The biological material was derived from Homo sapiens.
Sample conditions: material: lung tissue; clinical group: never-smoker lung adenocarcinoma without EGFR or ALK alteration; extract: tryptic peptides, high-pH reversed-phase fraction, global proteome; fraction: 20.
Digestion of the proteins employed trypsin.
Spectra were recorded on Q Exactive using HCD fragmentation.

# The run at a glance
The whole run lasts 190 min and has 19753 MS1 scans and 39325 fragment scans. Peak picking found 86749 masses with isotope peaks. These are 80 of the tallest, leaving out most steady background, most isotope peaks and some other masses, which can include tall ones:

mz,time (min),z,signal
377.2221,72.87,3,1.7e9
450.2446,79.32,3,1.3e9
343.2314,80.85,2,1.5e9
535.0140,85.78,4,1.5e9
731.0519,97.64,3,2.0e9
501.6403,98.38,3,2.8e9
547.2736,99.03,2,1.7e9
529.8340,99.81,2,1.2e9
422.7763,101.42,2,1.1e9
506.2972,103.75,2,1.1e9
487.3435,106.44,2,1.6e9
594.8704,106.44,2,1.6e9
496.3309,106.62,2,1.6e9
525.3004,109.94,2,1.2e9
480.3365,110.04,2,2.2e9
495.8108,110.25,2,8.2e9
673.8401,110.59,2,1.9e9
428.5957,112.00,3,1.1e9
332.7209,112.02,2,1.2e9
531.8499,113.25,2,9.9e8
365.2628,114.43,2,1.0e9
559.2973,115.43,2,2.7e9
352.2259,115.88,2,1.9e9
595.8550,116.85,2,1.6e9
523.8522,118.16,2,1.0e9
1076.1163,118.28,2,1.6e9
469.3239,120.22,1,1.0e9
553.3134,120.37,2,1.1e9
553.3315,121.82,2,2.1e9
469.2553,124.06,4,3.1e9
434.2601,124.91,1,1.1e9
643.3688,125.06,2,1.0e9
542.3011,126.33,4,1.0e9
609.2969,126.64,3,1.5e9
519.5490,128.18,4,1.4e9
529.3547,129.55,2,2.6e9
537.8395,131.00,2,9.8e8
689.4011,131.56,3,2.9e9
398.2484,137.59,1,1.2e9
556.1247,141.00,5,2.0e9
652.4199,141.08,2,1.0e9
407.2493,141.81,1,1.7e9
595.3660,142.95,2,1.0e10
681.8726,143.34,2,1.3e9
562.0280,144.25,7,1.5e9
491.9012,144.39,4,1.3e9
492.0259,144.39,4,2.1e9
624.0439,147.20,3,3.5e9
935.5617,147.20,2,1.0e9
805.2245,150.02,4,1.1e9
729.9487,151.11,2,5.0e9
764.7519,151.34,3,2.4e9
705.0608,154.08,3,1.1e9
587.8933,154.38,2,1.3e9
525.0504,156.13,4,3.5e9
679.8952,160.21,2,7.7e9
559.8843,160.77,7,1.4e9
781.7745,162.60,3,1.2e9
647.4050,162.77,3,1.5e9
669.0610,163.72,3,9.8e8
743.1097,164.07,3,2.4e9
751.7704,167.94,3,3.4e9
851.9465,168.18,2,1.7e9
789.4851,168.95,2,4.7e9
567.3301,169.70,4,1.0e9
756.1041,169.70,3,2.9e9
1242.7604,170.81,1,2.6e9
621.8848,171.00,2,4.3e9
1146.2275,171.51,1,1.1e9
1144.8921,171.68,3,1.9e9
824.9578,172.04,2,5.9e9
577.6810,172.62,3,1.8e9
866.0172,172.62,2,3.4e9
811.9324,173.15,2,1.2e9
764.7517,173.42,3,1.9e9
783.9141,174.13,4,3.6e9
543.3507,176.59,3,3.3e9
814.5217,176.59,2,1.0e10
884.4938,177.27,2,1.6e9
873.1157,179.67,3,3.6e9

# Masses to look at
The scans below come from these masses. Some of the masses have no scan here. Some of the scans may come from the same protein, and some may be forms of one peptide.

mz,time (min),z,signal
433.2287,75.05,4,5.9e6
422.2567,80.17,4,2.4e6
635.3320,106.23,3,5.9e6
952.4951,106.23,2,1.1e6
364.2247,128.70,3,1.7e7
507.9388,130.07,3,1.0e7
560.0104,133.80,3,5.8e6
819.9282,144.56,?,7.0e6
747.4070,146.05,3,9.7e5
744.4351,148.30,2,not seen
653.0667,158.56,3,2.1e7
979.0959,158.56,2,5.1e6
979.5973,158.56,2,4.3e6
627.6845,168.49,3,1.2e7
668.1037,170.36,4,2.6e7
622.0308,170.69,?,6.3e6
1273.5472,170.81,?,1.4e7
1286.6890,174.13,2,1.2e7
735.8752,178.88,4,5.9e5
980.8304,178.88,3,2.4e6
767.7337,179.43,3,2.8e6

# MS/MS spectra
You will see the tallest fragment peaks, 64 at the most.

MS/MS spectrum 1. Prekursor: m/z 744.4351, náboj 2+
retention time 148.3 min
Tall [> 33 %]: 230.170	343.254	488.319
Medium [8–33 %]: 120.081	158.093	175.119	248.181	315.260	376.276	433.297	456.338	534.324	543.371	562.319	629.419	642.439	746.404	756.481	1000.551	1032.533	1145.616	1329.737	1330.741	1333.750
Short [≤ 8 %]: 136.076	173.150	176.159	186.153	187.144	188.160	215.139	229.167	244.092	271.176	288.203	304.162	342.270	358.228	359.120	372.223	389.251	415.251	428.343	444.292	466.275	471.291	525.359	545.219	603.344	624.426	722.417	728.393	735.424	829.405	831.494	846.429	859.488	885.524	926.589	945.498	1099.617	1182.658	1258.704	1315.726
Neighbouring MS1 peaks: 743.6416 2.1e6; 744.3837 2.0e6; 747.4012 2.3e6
Ions assigned: 175.119: y1, 288.203: y2, 389.251: y3, 488.319: y4, 603.344: y5, 846.429: y7, 945.498: y8, 1032.533: y9, 1145.616: y10, 343.254: b1, 456.338: b2, 543.371: b3, 642.439: b4, 756.481: b5, 885.524: b6, 1000.551: b7, 1099.617: b8, 158.093: y1-NH3, 271.176: y2-NH3, 372.223: y3-NH3, 471.291: y4-NH3, 829.405: y7-NH3, 525.359: b3-H2O, 624.426: b4-H2O, 1182.658: b9-H2O, 315.260: a1, 428.343: a2, 735.424: precursor-H2O++, 187.144: int(TL-CO), 215.139: int(TL), 244.092: int(NE), 359.120: int(NED), 230.170: tag ion
Candidate: [TMT6plex]-IISVNEDVTLR
P(correct): 99%
Source protein: Phosphatidate cytidylyltransferase, mitochondrial (TAMM41, Q96BW9)

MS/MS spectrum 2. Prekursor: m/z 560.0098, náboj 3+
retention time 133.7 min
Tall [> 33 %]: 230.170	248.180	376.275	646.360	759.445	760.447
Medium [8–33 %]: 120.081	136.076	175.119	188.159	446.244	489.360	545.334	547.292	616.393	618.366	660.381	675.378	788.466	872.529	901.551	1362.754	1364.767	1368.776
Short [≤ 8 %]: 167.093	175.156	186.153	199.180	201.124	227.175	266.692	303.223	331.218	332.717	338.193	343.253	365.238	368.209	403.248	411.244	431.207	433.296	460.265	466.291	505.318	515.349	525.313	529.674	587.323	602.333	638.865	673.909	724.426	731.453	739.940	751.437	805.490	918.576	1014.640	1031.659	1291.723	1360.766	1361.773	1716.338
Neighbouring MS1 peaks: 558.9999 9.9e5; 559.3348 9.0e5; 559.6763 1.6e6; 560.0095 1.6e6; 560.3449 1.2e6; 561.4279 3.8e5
Ions assigned: 376.275: y1, 266.692: y2++, 805.490: y4, 403.248: y4++, 918.576: y5, 1031.659: y6, 616.393: y8++, 673.909: y9++, 331.218: b1, 446.244: b2, 547.292: b3, 646.360: b4, 759.445: b5, 872.529: b6, 515.349: y2-NH3, 675.378: y3-NH3, 338.193: y3-NH3++, 788.466: y4-NH3, 901.551: y5-NH3, 1014.640: y6-NH3, 303.223: a1, 618.366: a4, 731.453: a5, 199.180: int(LI-CO), 201.124: int(TV), 227.175: int(LI), 230.170: tag ion, 760.447: b5 isotope
Candidate: [TMT6plex]-TDTVLILC[Carbamidomethyl]RK[TMT6plex] as its M+1 isotope
P(correct): 99%
Source protein: Calcyclin-binding protein (CACYBP, Q9HB71)

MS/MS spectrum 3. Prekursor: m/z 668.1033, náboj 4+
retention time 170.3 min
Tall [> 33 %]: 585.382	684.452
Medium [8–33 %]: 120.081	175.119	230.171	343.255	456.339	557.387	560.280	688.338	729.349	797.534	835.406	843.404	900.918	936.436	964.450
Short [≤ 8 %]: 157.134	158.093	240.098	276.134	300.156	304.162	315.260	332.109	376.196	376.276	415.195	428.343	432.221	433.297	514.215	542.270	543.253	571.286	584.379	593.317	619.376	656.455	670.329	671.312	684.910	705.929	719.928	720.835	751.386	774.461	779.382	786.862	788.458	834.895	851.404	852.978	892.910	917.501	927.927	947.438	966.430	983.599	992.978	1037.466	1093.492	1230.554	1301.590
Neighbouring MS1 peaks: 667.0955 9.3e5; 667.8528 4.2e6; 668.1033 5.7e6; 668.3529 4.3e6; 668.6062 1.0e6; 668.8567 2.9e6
Ions assigned: 175.119: y1, 304.162: y2, 432.221: y3, 560.280: y4, 688.338: y5, 835.406: y6, 964.450: y7, 1093.492: y8, 1230.554: y9, 1301.590: y10, 729.349: y11++, 786.862: y12++, 843.404: y13++, 900.918: y14++, 936.436: y15++, 992.978: y16++, 343.255: b1, 456.339: b2, 585.382: b3, 684.452: b4, 797.534: b5, 983.599: b7, 719.928: b11++, 788.458: b12++, 852.978: b13++, 917.501: b14++, 158.093: y1-NH3, 415.195: y3-NH3, 542.270: y4-H2O, 543.253: y4-NH3, 670.329: y5-H2O, 671.312: y5-NH3, 720.835: y11-NH3++, 834.895: y13-NH3++, 927.927: y15-NH3++, 315.260: a1, 428.343: a2, 557.387: a3, 656.455: a4, 276.134: int(FQ), 300.156: int(LAD), 120.081: F immonium, 230.171: tag ion
Candidate: [TMT6plex]-LLEVLADLDRAHEEFQQQER as its M+1 isotope
P(correct): 99%
Source protein: RasGAP-activating-like protein 1 (RASAL1, O95294)

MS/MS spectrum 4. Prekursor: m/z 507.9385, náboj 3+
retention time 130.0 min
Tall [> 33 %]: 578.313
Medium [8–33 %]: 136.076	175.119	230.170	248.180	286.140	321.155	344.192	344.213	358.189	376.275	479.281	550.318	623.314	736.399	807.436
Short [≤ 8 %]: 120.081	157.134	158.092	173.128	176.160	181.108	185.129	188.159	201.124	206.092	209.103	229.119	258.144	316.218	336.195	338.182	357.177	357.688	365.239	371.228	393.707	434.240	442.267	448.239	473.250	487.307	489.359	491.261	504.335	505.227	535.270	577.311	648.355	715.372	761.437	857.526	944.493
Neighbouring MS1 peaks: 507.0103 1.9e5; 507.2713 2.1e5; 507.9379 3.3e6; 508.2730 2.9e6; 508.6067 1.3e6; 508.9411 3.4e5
Ions assigned: 175.119: y1, 338.182: y2, 623.314: y5, 736.399: y6, 807.436: y7, 944.493: y8, 344.213: b1, 578.313: b3, 715.372: b4, 358.189: b4++, 393.707: b5++, 158.092: y1-NH3, 321.155: y2-NH3, 434.240: y3-NH3, 491.261: y4-NH3, 316.218: a1, 479.281: a2, 550.318: a3, 157.134: int(AL-CO), 181.108: int(AH-CO), 185.129: int(AL), 201.124: int(LD-CO), 209.103: int(AH), 229.119: int(LD), 286.140: int(LDG), 357.177: int(ALDG), 136.076: Y immonium, 230.170: tag ion
Candidate: [TMT6plex]-NYAHALDGLYR
P(correct): 99%
Source protein: Mitochondrial dicarboxylate carrier (SLC25A10, Q9UBX3)

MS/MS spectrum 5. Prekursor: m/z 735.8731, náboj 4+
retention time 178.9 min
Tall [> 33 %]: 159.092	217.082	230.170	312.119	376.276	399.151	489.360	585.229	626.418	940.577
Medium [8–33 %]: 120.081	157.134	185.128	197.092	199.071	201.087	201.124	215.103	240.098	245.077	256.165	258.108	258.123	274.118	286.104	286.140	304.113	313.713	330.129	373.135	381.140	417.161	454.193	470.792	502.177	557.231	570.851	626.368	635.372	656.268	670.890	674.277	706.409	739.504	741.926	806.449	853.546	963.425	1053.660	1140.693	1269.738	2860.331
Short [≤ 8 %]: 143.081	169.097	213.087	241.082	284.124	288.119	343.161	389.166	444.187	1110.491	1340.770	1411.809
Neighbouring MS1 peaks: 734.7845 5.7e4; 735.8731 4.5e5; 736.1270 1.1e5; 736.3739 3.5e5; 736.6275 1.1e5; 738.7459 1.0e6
Ions assigned: 376.276: y1, 489.360: y2, 626.418: y3, 313.713: y3++, 739.504: y4, 853.546: y5, 940.577: y6, 470.792: y6++, 1053.660: y7, 1140.693: y8, 570.851: y8++, 1269.738: y9, 635.372: y9++, 1340.770: y10, 670.890: y10++, 1411.809: y11, 706.409: y11++, 741.926: y12++, 806.449: y13++, 215.103: b2, 330.129: b3, 417.161: b4, 674.277: b6, 626.368: y9-H2O++, 197.092: b2-H2O, 312.119: b3-H2O, 399.151: b4-H2O, 585.229: b5-H2O, 656.268: b6-H2O, 389.166: a4, 143.081: int(AA), 157.134: int(AL-CO), 185.128: int(AL), 199.071: int(TD-H2O), 201.087: int(EA), 201.124: int(SL), 217.082: int(TD), 240.098: int(EQ-H2O), 245.077: int(DE), 256.165: int(ALA), 258.108: int(EQ), 258.123: int(WA), 274.118: int(SW), 286.104: int(TDS-H2O), 286.140: int(AVD), 288.119: int(AES), 304.113: int(TDS), 343.161: int(EAAA), 373.135: int(DEQ), 502.177: int(DEQE), 159.092: W immonium, 230.170: tag ion
Candidate: [Acetyl]-ATDSWALAVDEQEAAAESLSNLHLK[TMT6plex]
P(correct): 99%
Source protein: ATP-dependent RNA helicase DDX19B (DDX19B, Q9UMR2)

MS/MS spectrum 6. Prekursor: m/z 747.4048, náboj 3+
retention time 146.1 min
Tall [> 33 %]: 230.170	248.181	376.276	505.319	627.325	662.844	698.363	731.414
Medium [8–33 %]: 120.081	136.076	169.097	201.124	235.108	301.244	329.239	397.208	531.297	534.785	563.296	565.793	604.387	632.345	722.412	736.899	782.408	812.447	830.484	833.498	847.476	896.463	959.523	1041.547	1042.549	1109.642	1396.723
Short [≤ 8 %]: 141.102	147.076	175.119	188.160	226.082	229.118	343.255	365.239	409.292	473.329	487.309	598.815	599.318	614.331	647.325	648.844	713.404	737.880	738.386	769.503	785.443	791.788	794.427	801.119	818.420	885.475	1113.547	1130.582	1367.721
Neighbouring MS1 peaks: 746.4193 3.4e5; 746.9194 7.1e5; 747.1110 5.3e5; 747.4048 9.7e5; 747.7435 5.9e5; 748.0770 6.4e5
Ions assigned: 376.276: y1, 505.319: y2, 604.387: y3, 833.498: y5, 1109.642: y7, 329.239: b1, 1130.582: b7, 565.793: b7++, 647.325: b8++, 818.420: b11++, 487.309: y2-H2O, 812.447: b5-NH3, 1113.547: b7-NH3, 301.244: a1, 136.076: Y immonium, 230.170: tag ion
Candidate: [TMT6plex]-VENTRWDYLTQVEK[TMT6plex] as its M+1 isotope
P(correct): 90%
Source protein: Calcyclin-binding protein (CACYBP, Q9HB71)

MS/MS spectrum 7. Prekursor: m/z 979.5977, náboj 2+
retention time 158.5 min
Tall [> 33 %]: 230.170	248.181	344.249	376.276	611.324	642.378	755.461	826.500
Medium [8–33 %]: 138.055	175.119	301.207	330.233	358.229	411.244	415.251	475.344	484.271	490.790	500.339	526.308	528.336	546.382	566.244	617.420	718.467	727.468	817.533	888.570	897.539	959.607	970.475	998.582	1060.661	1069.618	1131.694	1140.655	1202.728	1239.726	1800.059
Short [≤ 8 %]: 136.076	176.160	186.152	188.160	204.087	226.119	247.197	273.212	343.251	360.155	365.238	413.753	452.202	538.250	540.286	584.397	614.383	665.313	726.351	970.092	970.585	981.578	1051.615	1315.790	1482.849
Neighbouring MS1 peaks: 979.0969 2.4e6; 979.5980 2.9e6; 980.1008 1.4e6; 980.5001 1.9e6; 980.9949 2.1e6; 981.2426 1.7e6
Ions assigned: 376.276: y1, 475.344: y2, 546.382: y3, 617.420: y4, 718.467: y5, 817.533: y6, 888.570: y7, 959.607: y8, 1060.661: y9, 1131.694: y10, 1202.728: y11, 358.229: b1, 415.251: b2, 528.336: b3, 642.378: b4, 755.461: b5, 826.500: b6, 897.539: b7, 998.582: b8, 1069.618: b9, 1140.655: b10, 1239.726: b11, 1482.849: b14, 1051.615: b9-H2O, 330.233: a1, 500.339: a3, 614.383: a4, 727.468: a5, 970.092: precursor-H2O++, 970.585: precursor-NH3++, 230.170: tag ion
Candidate: [TMT6plex]-QGLNLAATAAVTAAVK[TMT6plex] as its M+1 isotope
P(correct): 99%
Source protein: Receptor expression-enhancing protein 3 (REEP3, Q6NUK4)

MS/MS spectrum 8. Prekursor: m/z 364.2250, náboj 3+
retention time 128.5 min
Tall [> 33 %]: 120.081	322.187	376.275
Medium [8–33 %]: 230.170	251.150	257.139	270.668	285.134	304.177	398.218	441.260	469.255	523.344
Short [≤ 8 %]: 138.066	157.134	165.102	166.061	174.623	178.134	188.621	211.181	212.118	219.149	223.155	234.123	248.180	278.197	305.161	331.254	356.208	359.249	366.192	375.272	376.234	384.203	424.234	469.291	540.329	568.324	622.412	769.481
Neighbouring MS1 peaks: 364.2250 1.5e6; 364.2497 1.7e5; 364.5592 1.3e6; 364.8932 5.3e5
Ions assigned: 376.275: y1, 523.344: y2, 622.412: y3, 769.481: y4, 322.187: b3, 469.255: b4, 568.324: b5, 359.249: y1-NH3, 304.177: b3-H2O, 157.134: a2, 441.260: a4, 540.329: a5, 223.155: int(LH-CO), 251.150: int(LH), 257.139: int(HF-CO), 285.134: int(HF), 384.203: int(HFV), 398.218: int(LHF), 120.081: F immonium, 230.170: tag ion
Candidate: ALHFVFK[TMT6plex]
P(correct): 95%
Source protein: Glyoxalase domain-containing protein 4 (GLOD4, Q9HC38)

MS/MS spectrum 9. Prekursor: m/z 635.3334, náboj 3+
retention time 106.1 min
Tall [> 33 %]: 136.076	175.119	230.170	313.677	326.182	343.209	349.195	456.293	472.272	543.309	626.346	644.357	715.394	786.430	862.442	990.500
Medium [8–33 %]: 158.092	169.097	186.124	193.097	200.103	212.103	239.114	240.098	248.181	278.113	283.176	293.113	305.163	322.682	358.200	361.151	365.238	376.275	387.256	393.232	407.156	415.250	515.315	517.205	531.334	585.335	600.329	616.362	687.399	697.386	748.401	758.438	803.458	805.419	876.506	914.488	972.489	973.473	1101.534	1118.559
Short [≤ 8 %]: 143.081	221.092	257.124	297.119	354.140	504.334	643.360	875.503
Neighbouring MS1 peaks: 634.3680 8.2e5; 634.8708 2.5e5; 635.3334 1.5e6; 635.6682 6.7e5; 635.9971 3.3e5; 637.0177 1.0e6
Ions assigned: 175.119: y1, 343.209: y3, 456.293: y4, 585.335: y5, 748.401: y6, 805.419: y7, 862.442: y8, 990.500: y9, 1118.559: y10, 415.250: b2, 472.272: b3, 543.309: b4, 644.357: b5, 715.394: b6, 786.430: b7, 914.488: b8, 158.092: y1-NH3, 326.182: y3-NH3, 972.489: y9-H2O, 973.473: y9-NH3, 1101.534: y10-NH3, 626.346: b5-H2O, 697.386: b6-H2O, 387.256: a2, 515.315: a4, 616.362: a5, 687.399: a6, 758.438: a7, 143.081: int(AA), 169.097: int(PA), 193.097: int(GY-CO), 200.103: int(AQ), 221.092: int(GY), 257.124: int(QQ), 278.113: int(GGY), 293.113: int(YE), 407.156: int(GGYE), 136.076: Y immonium, 230.170: tag ion
Candidate: [TMT6plex]-GQGATAAQQGGYEIPAR
P(correct): 99%
Source protein: Kinesin light chain 4 (KLC4, Q9NSK0)

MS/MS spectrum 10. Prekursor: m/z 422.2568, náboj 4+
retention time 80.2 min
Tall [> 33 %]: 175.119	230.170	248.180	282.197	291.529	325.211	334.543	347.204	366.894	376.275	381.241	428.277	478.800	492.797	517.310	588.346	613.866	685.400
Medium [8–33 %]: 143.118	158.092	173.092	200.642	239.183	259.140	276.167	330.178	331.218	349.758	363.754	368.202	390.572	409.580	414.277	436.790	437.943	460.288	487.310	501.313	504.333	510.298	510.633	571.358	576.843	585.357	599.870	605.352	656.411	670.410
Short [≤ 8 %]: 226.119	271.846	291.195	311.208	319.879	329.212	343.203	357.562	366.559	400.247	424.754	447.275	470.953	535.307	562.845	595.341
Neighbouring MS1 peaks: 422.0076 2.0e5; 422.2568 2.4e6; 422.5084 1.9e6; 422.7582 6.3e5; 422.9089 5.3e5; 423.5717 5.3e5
Ions assigned: 175.119: y1, 276.167: y2, 347.204: y3, 460.288: y4, 517.310: y5, 588.346: y6, 685.400: y7, 343.203: y7++, 436.790: b3++, 291.529: b3+++, 501.313: b4++, 334.543: b4+++, 366.894: b5+++, 585.357: b6++, 390.572: b6+++, 613.866: b7++, 409.580: b7+++, 670.410: b8++, 447.275: b8+++, 470.953: b9+++, 158.092: y1-NH3, 259.140: y2-NH3, 330.178: y3-NH3, 363.754: b2-NH3++, 428.277: b3-NH3++, 492.797: b4-NH3++, 576.843: b6-NH3++, 605.352: b7-NH3++, 173.092: int(AT), 226.119: int(PAG), 487.310: int(K[TMT6plex]E), 230.170: tag ion
Candidate: [TMT6plex]-RK[TMT6plex]EEPAGLATR
P(correct): 99%
Source protein: RasGAP-activating-like protein 1 (RASAL1, O95294)

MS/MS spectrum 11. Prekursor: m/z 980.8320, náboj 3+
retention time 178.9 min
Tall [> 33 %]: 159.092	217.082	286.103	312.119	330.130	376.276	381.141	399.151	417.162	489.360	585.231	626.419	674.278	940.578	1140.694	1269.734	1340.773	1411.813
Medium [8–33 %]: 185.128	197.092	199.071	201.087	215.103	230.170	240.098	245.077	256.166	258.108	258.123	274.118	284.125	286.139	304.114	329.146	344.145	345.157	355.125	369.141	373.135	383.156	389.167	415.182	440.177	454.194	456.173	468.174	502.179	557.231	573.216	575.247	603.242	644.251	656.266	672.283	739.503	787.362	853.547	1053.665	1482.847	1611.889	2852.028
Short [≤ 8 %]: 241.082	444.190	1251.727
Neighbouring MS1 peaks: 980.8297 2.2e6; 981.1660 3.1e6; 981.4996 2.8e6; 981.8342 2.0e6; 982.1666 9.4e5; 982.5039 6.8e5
The same neutral mass as scan 5, in a different charge state and at about the same time. Recurring here: that scan's y4, y5, y6, y7, y8, y9, y10 and y11.
Ions assigned: 376.276: y1, 489.360: y2, 626.419: y3, 739.503: y4, 853.547: y5, 940.578: y6, 1053.665: y7, 1140.694: y8, 1269.734: y9, 1340.773: y10, 1411.813: y11, 1482.847: y12, 1611.889: y13, 215.103: b2, 330.130: b3, 417.162: b4, 603.242: b5, 674.278: b6, 787.362: b7, 1251.727: y9-H2O, 197.092: b2-H2O, 312.119: b3-H2O, 399.151: b4-H2O, 585.231: b5-H2O, 656.266: b6-H2O, 389.167: a4, 575.247: a5, 185.128: int(AL), 199.071: int(TD-H2O), 201.087: int(EA), 217.082: int(TD), 240.098: int(EQ-H2O), 245.077: int(DE), 256.166: int(ALA), 258.108: int(EQ), 258.123: int(WA), 274.118: int(SW), 286.103: int(TDS-H2O), 286.139: int(AVD), 304.114: int(TDS), 329.146: int(QEA), 344.145: int(VDE), 345.157: int(SWA), 355.125: int(DEQ-H2O), 373.135: int(DEQ), 415.182: int(AVDE), 502.179: int(DEQE), 159.092: W immonium, 230.170: tag ion
Candidate: [Acetyl]-ATDSWALAVDEQEAAAESLSNLHLK[TMT6plex]
P(correct): 99%
Source protein: ATP-dependent RNA helicase DDX19B (DDX19B, Q9UMR2)

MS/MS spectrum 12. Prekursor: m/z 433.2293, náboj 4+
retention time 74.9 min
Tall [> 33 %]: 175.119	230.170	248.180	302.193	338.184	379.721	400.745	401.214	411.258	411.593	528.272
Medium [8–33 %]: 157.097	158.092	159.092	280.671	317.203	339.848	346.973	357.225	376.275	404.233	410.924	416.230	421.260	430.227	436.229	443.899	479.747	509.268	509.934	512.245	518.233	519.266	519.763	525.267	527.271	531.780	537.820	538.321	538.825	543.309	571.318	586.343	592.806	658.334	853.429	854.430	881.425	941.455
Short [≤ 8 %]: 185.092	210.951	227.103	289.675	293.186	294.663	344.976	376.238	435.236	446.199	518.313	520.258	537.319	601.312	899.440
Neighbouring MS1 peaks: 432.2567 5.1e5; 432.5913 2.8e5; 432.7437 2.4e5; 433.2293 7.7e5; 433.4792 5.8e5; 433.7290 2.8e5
Ions assigned: 175.119: y1, 401.214: y3, 436.229: y6++, 479.747: y7++, 528.272: y8++, 317.203: b1, 404.233: b2, 280.671: b3++, 338.184: b4++, 430.227: b6++, 601.312: b8++, 443.899: b9+++, 519.266: b11+++, 158.092: y1-NH3, 512.245: y4-NH3, 854.430: y6-NH3, 941.455: y7-NH3, 519.763: y8-NH3++, 543.309: b3-NH3, 658.334: b4-NH3, 592.806: b8-NH3++, 376.238: a2, 157.097: int(PS-CO), 185.092: int(PS), 227.103: int(PE), 527.271: int(PSWR), 159.092: W immonium, 230.170: tag ion
Candidate: [TMT6plex]-SSRDPSWRQPER
P(correct): 99%
Source protein: Mesothelin (MSLN, Q13421)

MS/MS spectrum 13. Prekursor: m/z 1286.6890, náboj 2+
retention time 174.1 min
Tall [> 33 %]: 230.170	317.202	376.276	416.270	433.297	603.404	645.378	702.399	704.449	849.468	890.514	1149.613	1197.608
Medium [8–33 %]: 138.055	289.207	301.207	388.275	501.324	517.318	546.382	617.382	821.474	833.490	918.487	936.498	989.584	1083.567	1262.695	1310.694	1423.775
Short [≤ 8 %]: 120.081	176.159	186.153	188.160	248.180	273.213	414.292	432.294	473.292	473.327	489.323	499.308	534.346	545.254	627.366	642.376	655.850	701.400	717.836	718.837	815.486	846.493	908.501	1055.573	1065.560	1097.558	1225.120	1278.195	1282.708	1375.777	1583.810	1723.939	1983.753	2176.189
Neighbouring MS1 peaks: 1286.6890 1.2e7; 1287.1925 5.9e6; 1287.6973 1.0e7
Ions assigned: 376.276: y1, 433.297: y2, 546.382: y3, 603.404: y4, 704.449: y5, 833.490: y6, 890.514: y7, 989.584: y8, 1149.613: y9, 1262.695: y10, 1375.777: y11, 1723.939: y14, 317.202: b1, 416.270: b2, 517.318: b3, 645.378: b4, 702.399: b5, 849.468: b6, 936.498: b7, 1083.567: b8, 1197.608: b9, 1310.694: b10, 1423.775: b11, 1583.810: b12, 815.486: y6-H2O, 499.308: b3-H2O, 627.366: b4-H2O, 918.487: b7-H2O, 1065.560: b8-H2O, 289.207: a1, 388.275: a2, 489.323: a3, 617.382: a4, 821.474: a6, 908.501: a7, 1055.573: a8, 120.081: F immonium, 230.170: tag ion
Candidate: [TMT6plex]-SVTQGFSFNILC[Carbamidomethyl]VGETGIGK[TMT6plex]
P(correct): 90%
Source protein: Septin-8 (SEPTIN8, Q92599)

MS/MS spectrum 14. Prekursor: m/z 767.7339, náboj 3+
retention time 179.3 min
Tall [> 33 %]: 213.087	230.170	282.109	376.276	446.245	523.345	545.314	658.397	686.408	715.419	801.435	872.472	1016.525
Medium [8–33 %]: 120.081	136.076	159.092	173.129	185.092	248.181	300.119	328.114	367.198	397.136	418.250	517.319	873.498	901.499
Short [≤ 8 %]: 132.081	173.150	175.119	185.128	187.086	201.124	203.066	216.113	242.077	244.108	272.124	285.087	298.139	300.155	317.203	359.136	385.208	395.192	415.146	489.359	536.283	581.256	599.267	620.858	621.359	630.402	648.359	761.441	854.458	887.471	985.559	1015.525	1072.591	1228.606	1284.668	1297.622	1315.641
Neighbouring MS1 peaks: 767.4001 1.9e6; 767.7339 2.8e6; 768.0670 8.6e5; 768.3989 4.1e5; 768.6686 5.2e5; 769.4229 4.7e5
Ions assigned: 376.276: y1, 523.345: y2, 686.408: y3, 801.435: y4, 872.472: y5, 985.559: y6, 1072.591: y7, 1284.668: y9, 317.203: b1, 446.245: b2, 545.314: b3, 658.397: b4, 715.419: b5, 901.499: b6, 1016.525: b7, 1228.606: b9, 1315.641: b10, 854.458: y5-H2O, 1297.622: b10-H2O, 418.250: a2, 517.319: a3, 630.402: a4, 873.498: a6, 173.129: int(SL-CO), 185.092: int(DP-CO), 185.128: int(LA), 201.124: int(SL), 203.066: int(DS), 213.087: int(DP), 216.113: int(GW-CO), 244.108: int(GW), 282.109: int(PDS-H2O), 300.119: int(PDS), 300.155: int(LAD), 328.114: int(DPD), 359.136: int(GWD), 415.146: int(DPDS), 599.267: int(PDSLAD), 120.081: F immonium, 136.076: Y immonium, 159.092: W immonium, 230.170: tag ion
Candidate: [TMT6plex]-SEVLGWDPDSLADYFK[TMT6plex] as its M+1 isotope
P(correct): 99%
Source protein: Lymphocyte cytosolic protein 2 (LCP2, Q13094)

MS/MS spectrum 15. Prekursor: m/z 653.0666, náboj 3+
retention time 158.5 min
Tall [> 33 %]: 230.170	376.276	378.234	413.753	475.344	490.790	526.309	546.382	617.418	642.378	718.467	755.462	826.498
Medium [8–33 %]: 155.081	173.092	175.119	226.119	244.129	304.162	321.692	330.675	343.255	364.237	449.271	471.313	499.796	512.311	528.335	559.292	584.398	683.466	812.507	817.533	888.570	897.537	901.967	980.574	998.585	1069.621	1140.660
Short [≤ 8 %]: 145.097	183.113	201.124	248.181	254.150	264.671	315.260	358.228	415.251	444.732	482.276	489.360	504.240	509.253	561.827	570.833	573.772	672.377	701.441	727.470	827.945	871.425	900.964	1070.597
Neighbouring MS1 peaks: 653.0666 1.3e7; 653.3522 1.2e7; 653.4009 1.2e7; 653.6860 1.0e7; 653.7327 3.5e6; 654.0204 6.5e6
Ions assigned: 376.276: y1, 475.344: y2, 546.382: y3, 617.418: y4, 718.467: y5, 817.533: y6, 888.570: y7, 358.228: b1, 415.251: b2, 528.335: b3, 642.378: b4, 755.462: b5, 826.498: b6, 897.537: b7, 998.585: b8, 1069.621: b9, 1140.660: b10, 701.441: y5-NH3, 980.574: b8-H2O, 727.470: a5, 145.097: int(AT-CO), 155.081: int(AT-H2O), 173.092: int(AT), 183.113: int(VT-H2O), 201.124: int(VT), 226.119: int(AAT-H2O), 244.129: int(AAT), 230.170: tag ion
Candidate: [TMT6plex]-QGLNLAATAAVTAAVK[TMT6plex]
P(correct): 99%
Source protein: Receptor expression-enhancing protein 3 (REEP3, Q6NUK4)

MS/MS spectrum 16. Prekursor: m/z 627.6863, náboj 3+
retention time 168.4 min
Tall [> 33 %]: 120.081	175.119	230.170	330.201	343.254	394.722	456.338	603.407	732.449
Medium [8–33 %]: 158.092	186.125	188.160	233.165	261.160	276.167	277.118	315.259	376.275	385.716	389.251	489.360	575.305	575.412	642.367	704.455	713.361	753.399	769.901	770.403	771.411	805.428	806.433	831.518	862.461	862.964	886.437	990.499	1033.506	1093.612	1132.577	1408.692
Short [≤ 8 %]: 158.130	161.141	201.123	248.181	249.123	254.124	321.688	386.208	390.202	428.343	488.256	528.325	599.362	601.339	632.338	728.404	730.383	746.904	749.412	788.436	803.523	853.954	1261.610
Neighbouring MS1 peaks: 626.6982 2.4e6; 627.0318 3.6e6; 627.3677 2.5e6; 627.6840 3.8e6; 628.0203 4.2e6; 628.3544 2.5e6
Ions assigned: 175.119: y1, 276.167: y2, 389.251: y3, 330.201: y5++, 788.436: y6, 394.722: y6++, 575.305: y9++, 713.361: y11++, 769.901: y12++, 343.254: b1, 456.338: b2, 603.407: b3, 732.449: b4, 831.518: b5, 1093.612: b7, 746.904: b10++, 158.092: y1-NH3, 186.125: y3-H2O++, 528.325: y4-NH3, 642.367: y5-NH3, 321.688: y5-NH3++, 771.411: y6-NH3, 385.716: y6-H2O++, 386.208: y6-NH3++, 886.437: y7-NH3, 1033.506: y8-NH3, 1132.577: y9-NH3, 1261.610: y10-NH3, 1408.692: y11-NH3, 315.259: a1, 428.343: a2, 575.412: a3, 704.455: a4, 803.523: a5, 233.165: int(LF-CO), 249.123: int(FE-CO), 261.160: int(LF), 277.118: int(FE), 390.202: int(LFE), 120.081: F immonium, 230.170: tag ion, 770.403: y12++ isotope
Candidate: [TMT6plex]-LLFEVFDENRLTR
P(correct): 99%
Source protein: E3 ubiquitin-protein ligase NEDD4-like (NEDD4L, Q96PU5) (or a close relative)

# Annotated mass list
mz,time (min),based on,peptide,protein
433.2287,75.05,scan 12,[TMT6plex]-SSRDPSWRQPER,MSLN
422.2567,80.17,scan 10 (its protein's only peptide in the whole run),[TMT6plex]-RK[TMT6plex]EEPAGLATR,RASAL1 (rests on one peptide)
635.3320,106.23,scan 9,[TMT6plex]-GQGATAAQQGGYEIPAR,KLC4
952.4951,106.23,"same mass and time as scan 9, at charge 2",[TMT6plex]-GQGATAAQQGGYEIPAR,KLC4
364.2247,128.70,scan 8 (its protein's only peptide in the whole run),ALHFVFK[TMT6plex],GLOD4 (rests on one peptide)
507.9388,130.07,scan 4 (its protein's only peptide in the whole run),[TMT6plex]-NYAHALDGLYR,SLC25A10 (rests on one peptide)
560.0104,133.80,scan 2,[TMT6plex]-TDTVLILC[Carbamidomethyl]RK[TMT6plex] as its M+1 isotope,CACYBP
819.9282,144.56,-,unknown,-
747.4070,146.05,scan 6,[TMT6plex]-VENTRWDYLTQVEK[TMT6plex] as its M+1 isotope,CACYBP
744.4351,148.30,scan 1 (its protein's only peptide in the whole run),[TMT6plex]-IISVNEDVTLR,TAMM41 (rests on one peptide)
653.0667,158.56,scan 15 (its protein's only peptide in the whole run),[TMT6plex]-QGLNLAATAAVTAAVK[TMT6plex],REEP3 (rests on one peptide)
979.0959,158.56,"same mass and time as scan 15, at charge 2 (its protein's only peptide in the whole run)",[TMT6plex]-QGLNLAATAAVTAAVK[TMT6plex],REEP3 (rests on one peptide)
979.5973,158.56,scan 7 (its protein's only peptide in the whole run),[TMT6plex]-QGLNLAATAAVTAAVK[TMT6plex] as its M+1 isotope,REEP3 (rests on one peptide)
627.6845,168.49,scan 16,[TMT6plex]-LLFEVFDENRLTR,NEDD4L (or a close relative)
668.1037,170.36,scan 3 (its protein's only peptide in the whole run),[TMT6plex]-LLEVLADLDRAHEEFQQQER as its M+1 isotope,RASAL1 (rests on one peptide)
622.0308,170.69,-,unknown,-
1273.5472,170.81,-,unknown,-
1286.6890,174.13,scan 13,[TMT6plex]-SVTQGFSFNILC[Carbamidomethyl]VGETGIGK[TMT6plex],SEPTIN8
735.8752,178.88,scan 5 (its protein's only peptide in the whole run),[Acetyl]-ATDSWALAVDEQEAAAESLSNLHLK[TMT6plex],DDX19B (rests on one peptide)
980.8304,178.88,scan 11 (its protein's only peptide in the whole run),[Acetyl]-ATDSWALAVDEQEAAAESLSNLHLK[TMT6plex],DDX19B (rests on one peptide)
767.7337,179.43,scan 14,[TMT6plex]-SEVLGWDPDSLADYFK[TMT6plex] as its M+1 isotope,LCP2

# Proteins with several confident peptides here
- Scans 2 and 6: 2 peptides of Calcyclin-binding protein (CACYBP, Q9HB71). These scans cover residues 147-156 and 158-171 of its 228 residues.
- Scans 3 and 10: 2 peptides of RasGAP-activating-like protein 1 (RASAL1, O95294). These scans cover residues 575-585 and 775-794 of its 804 residues.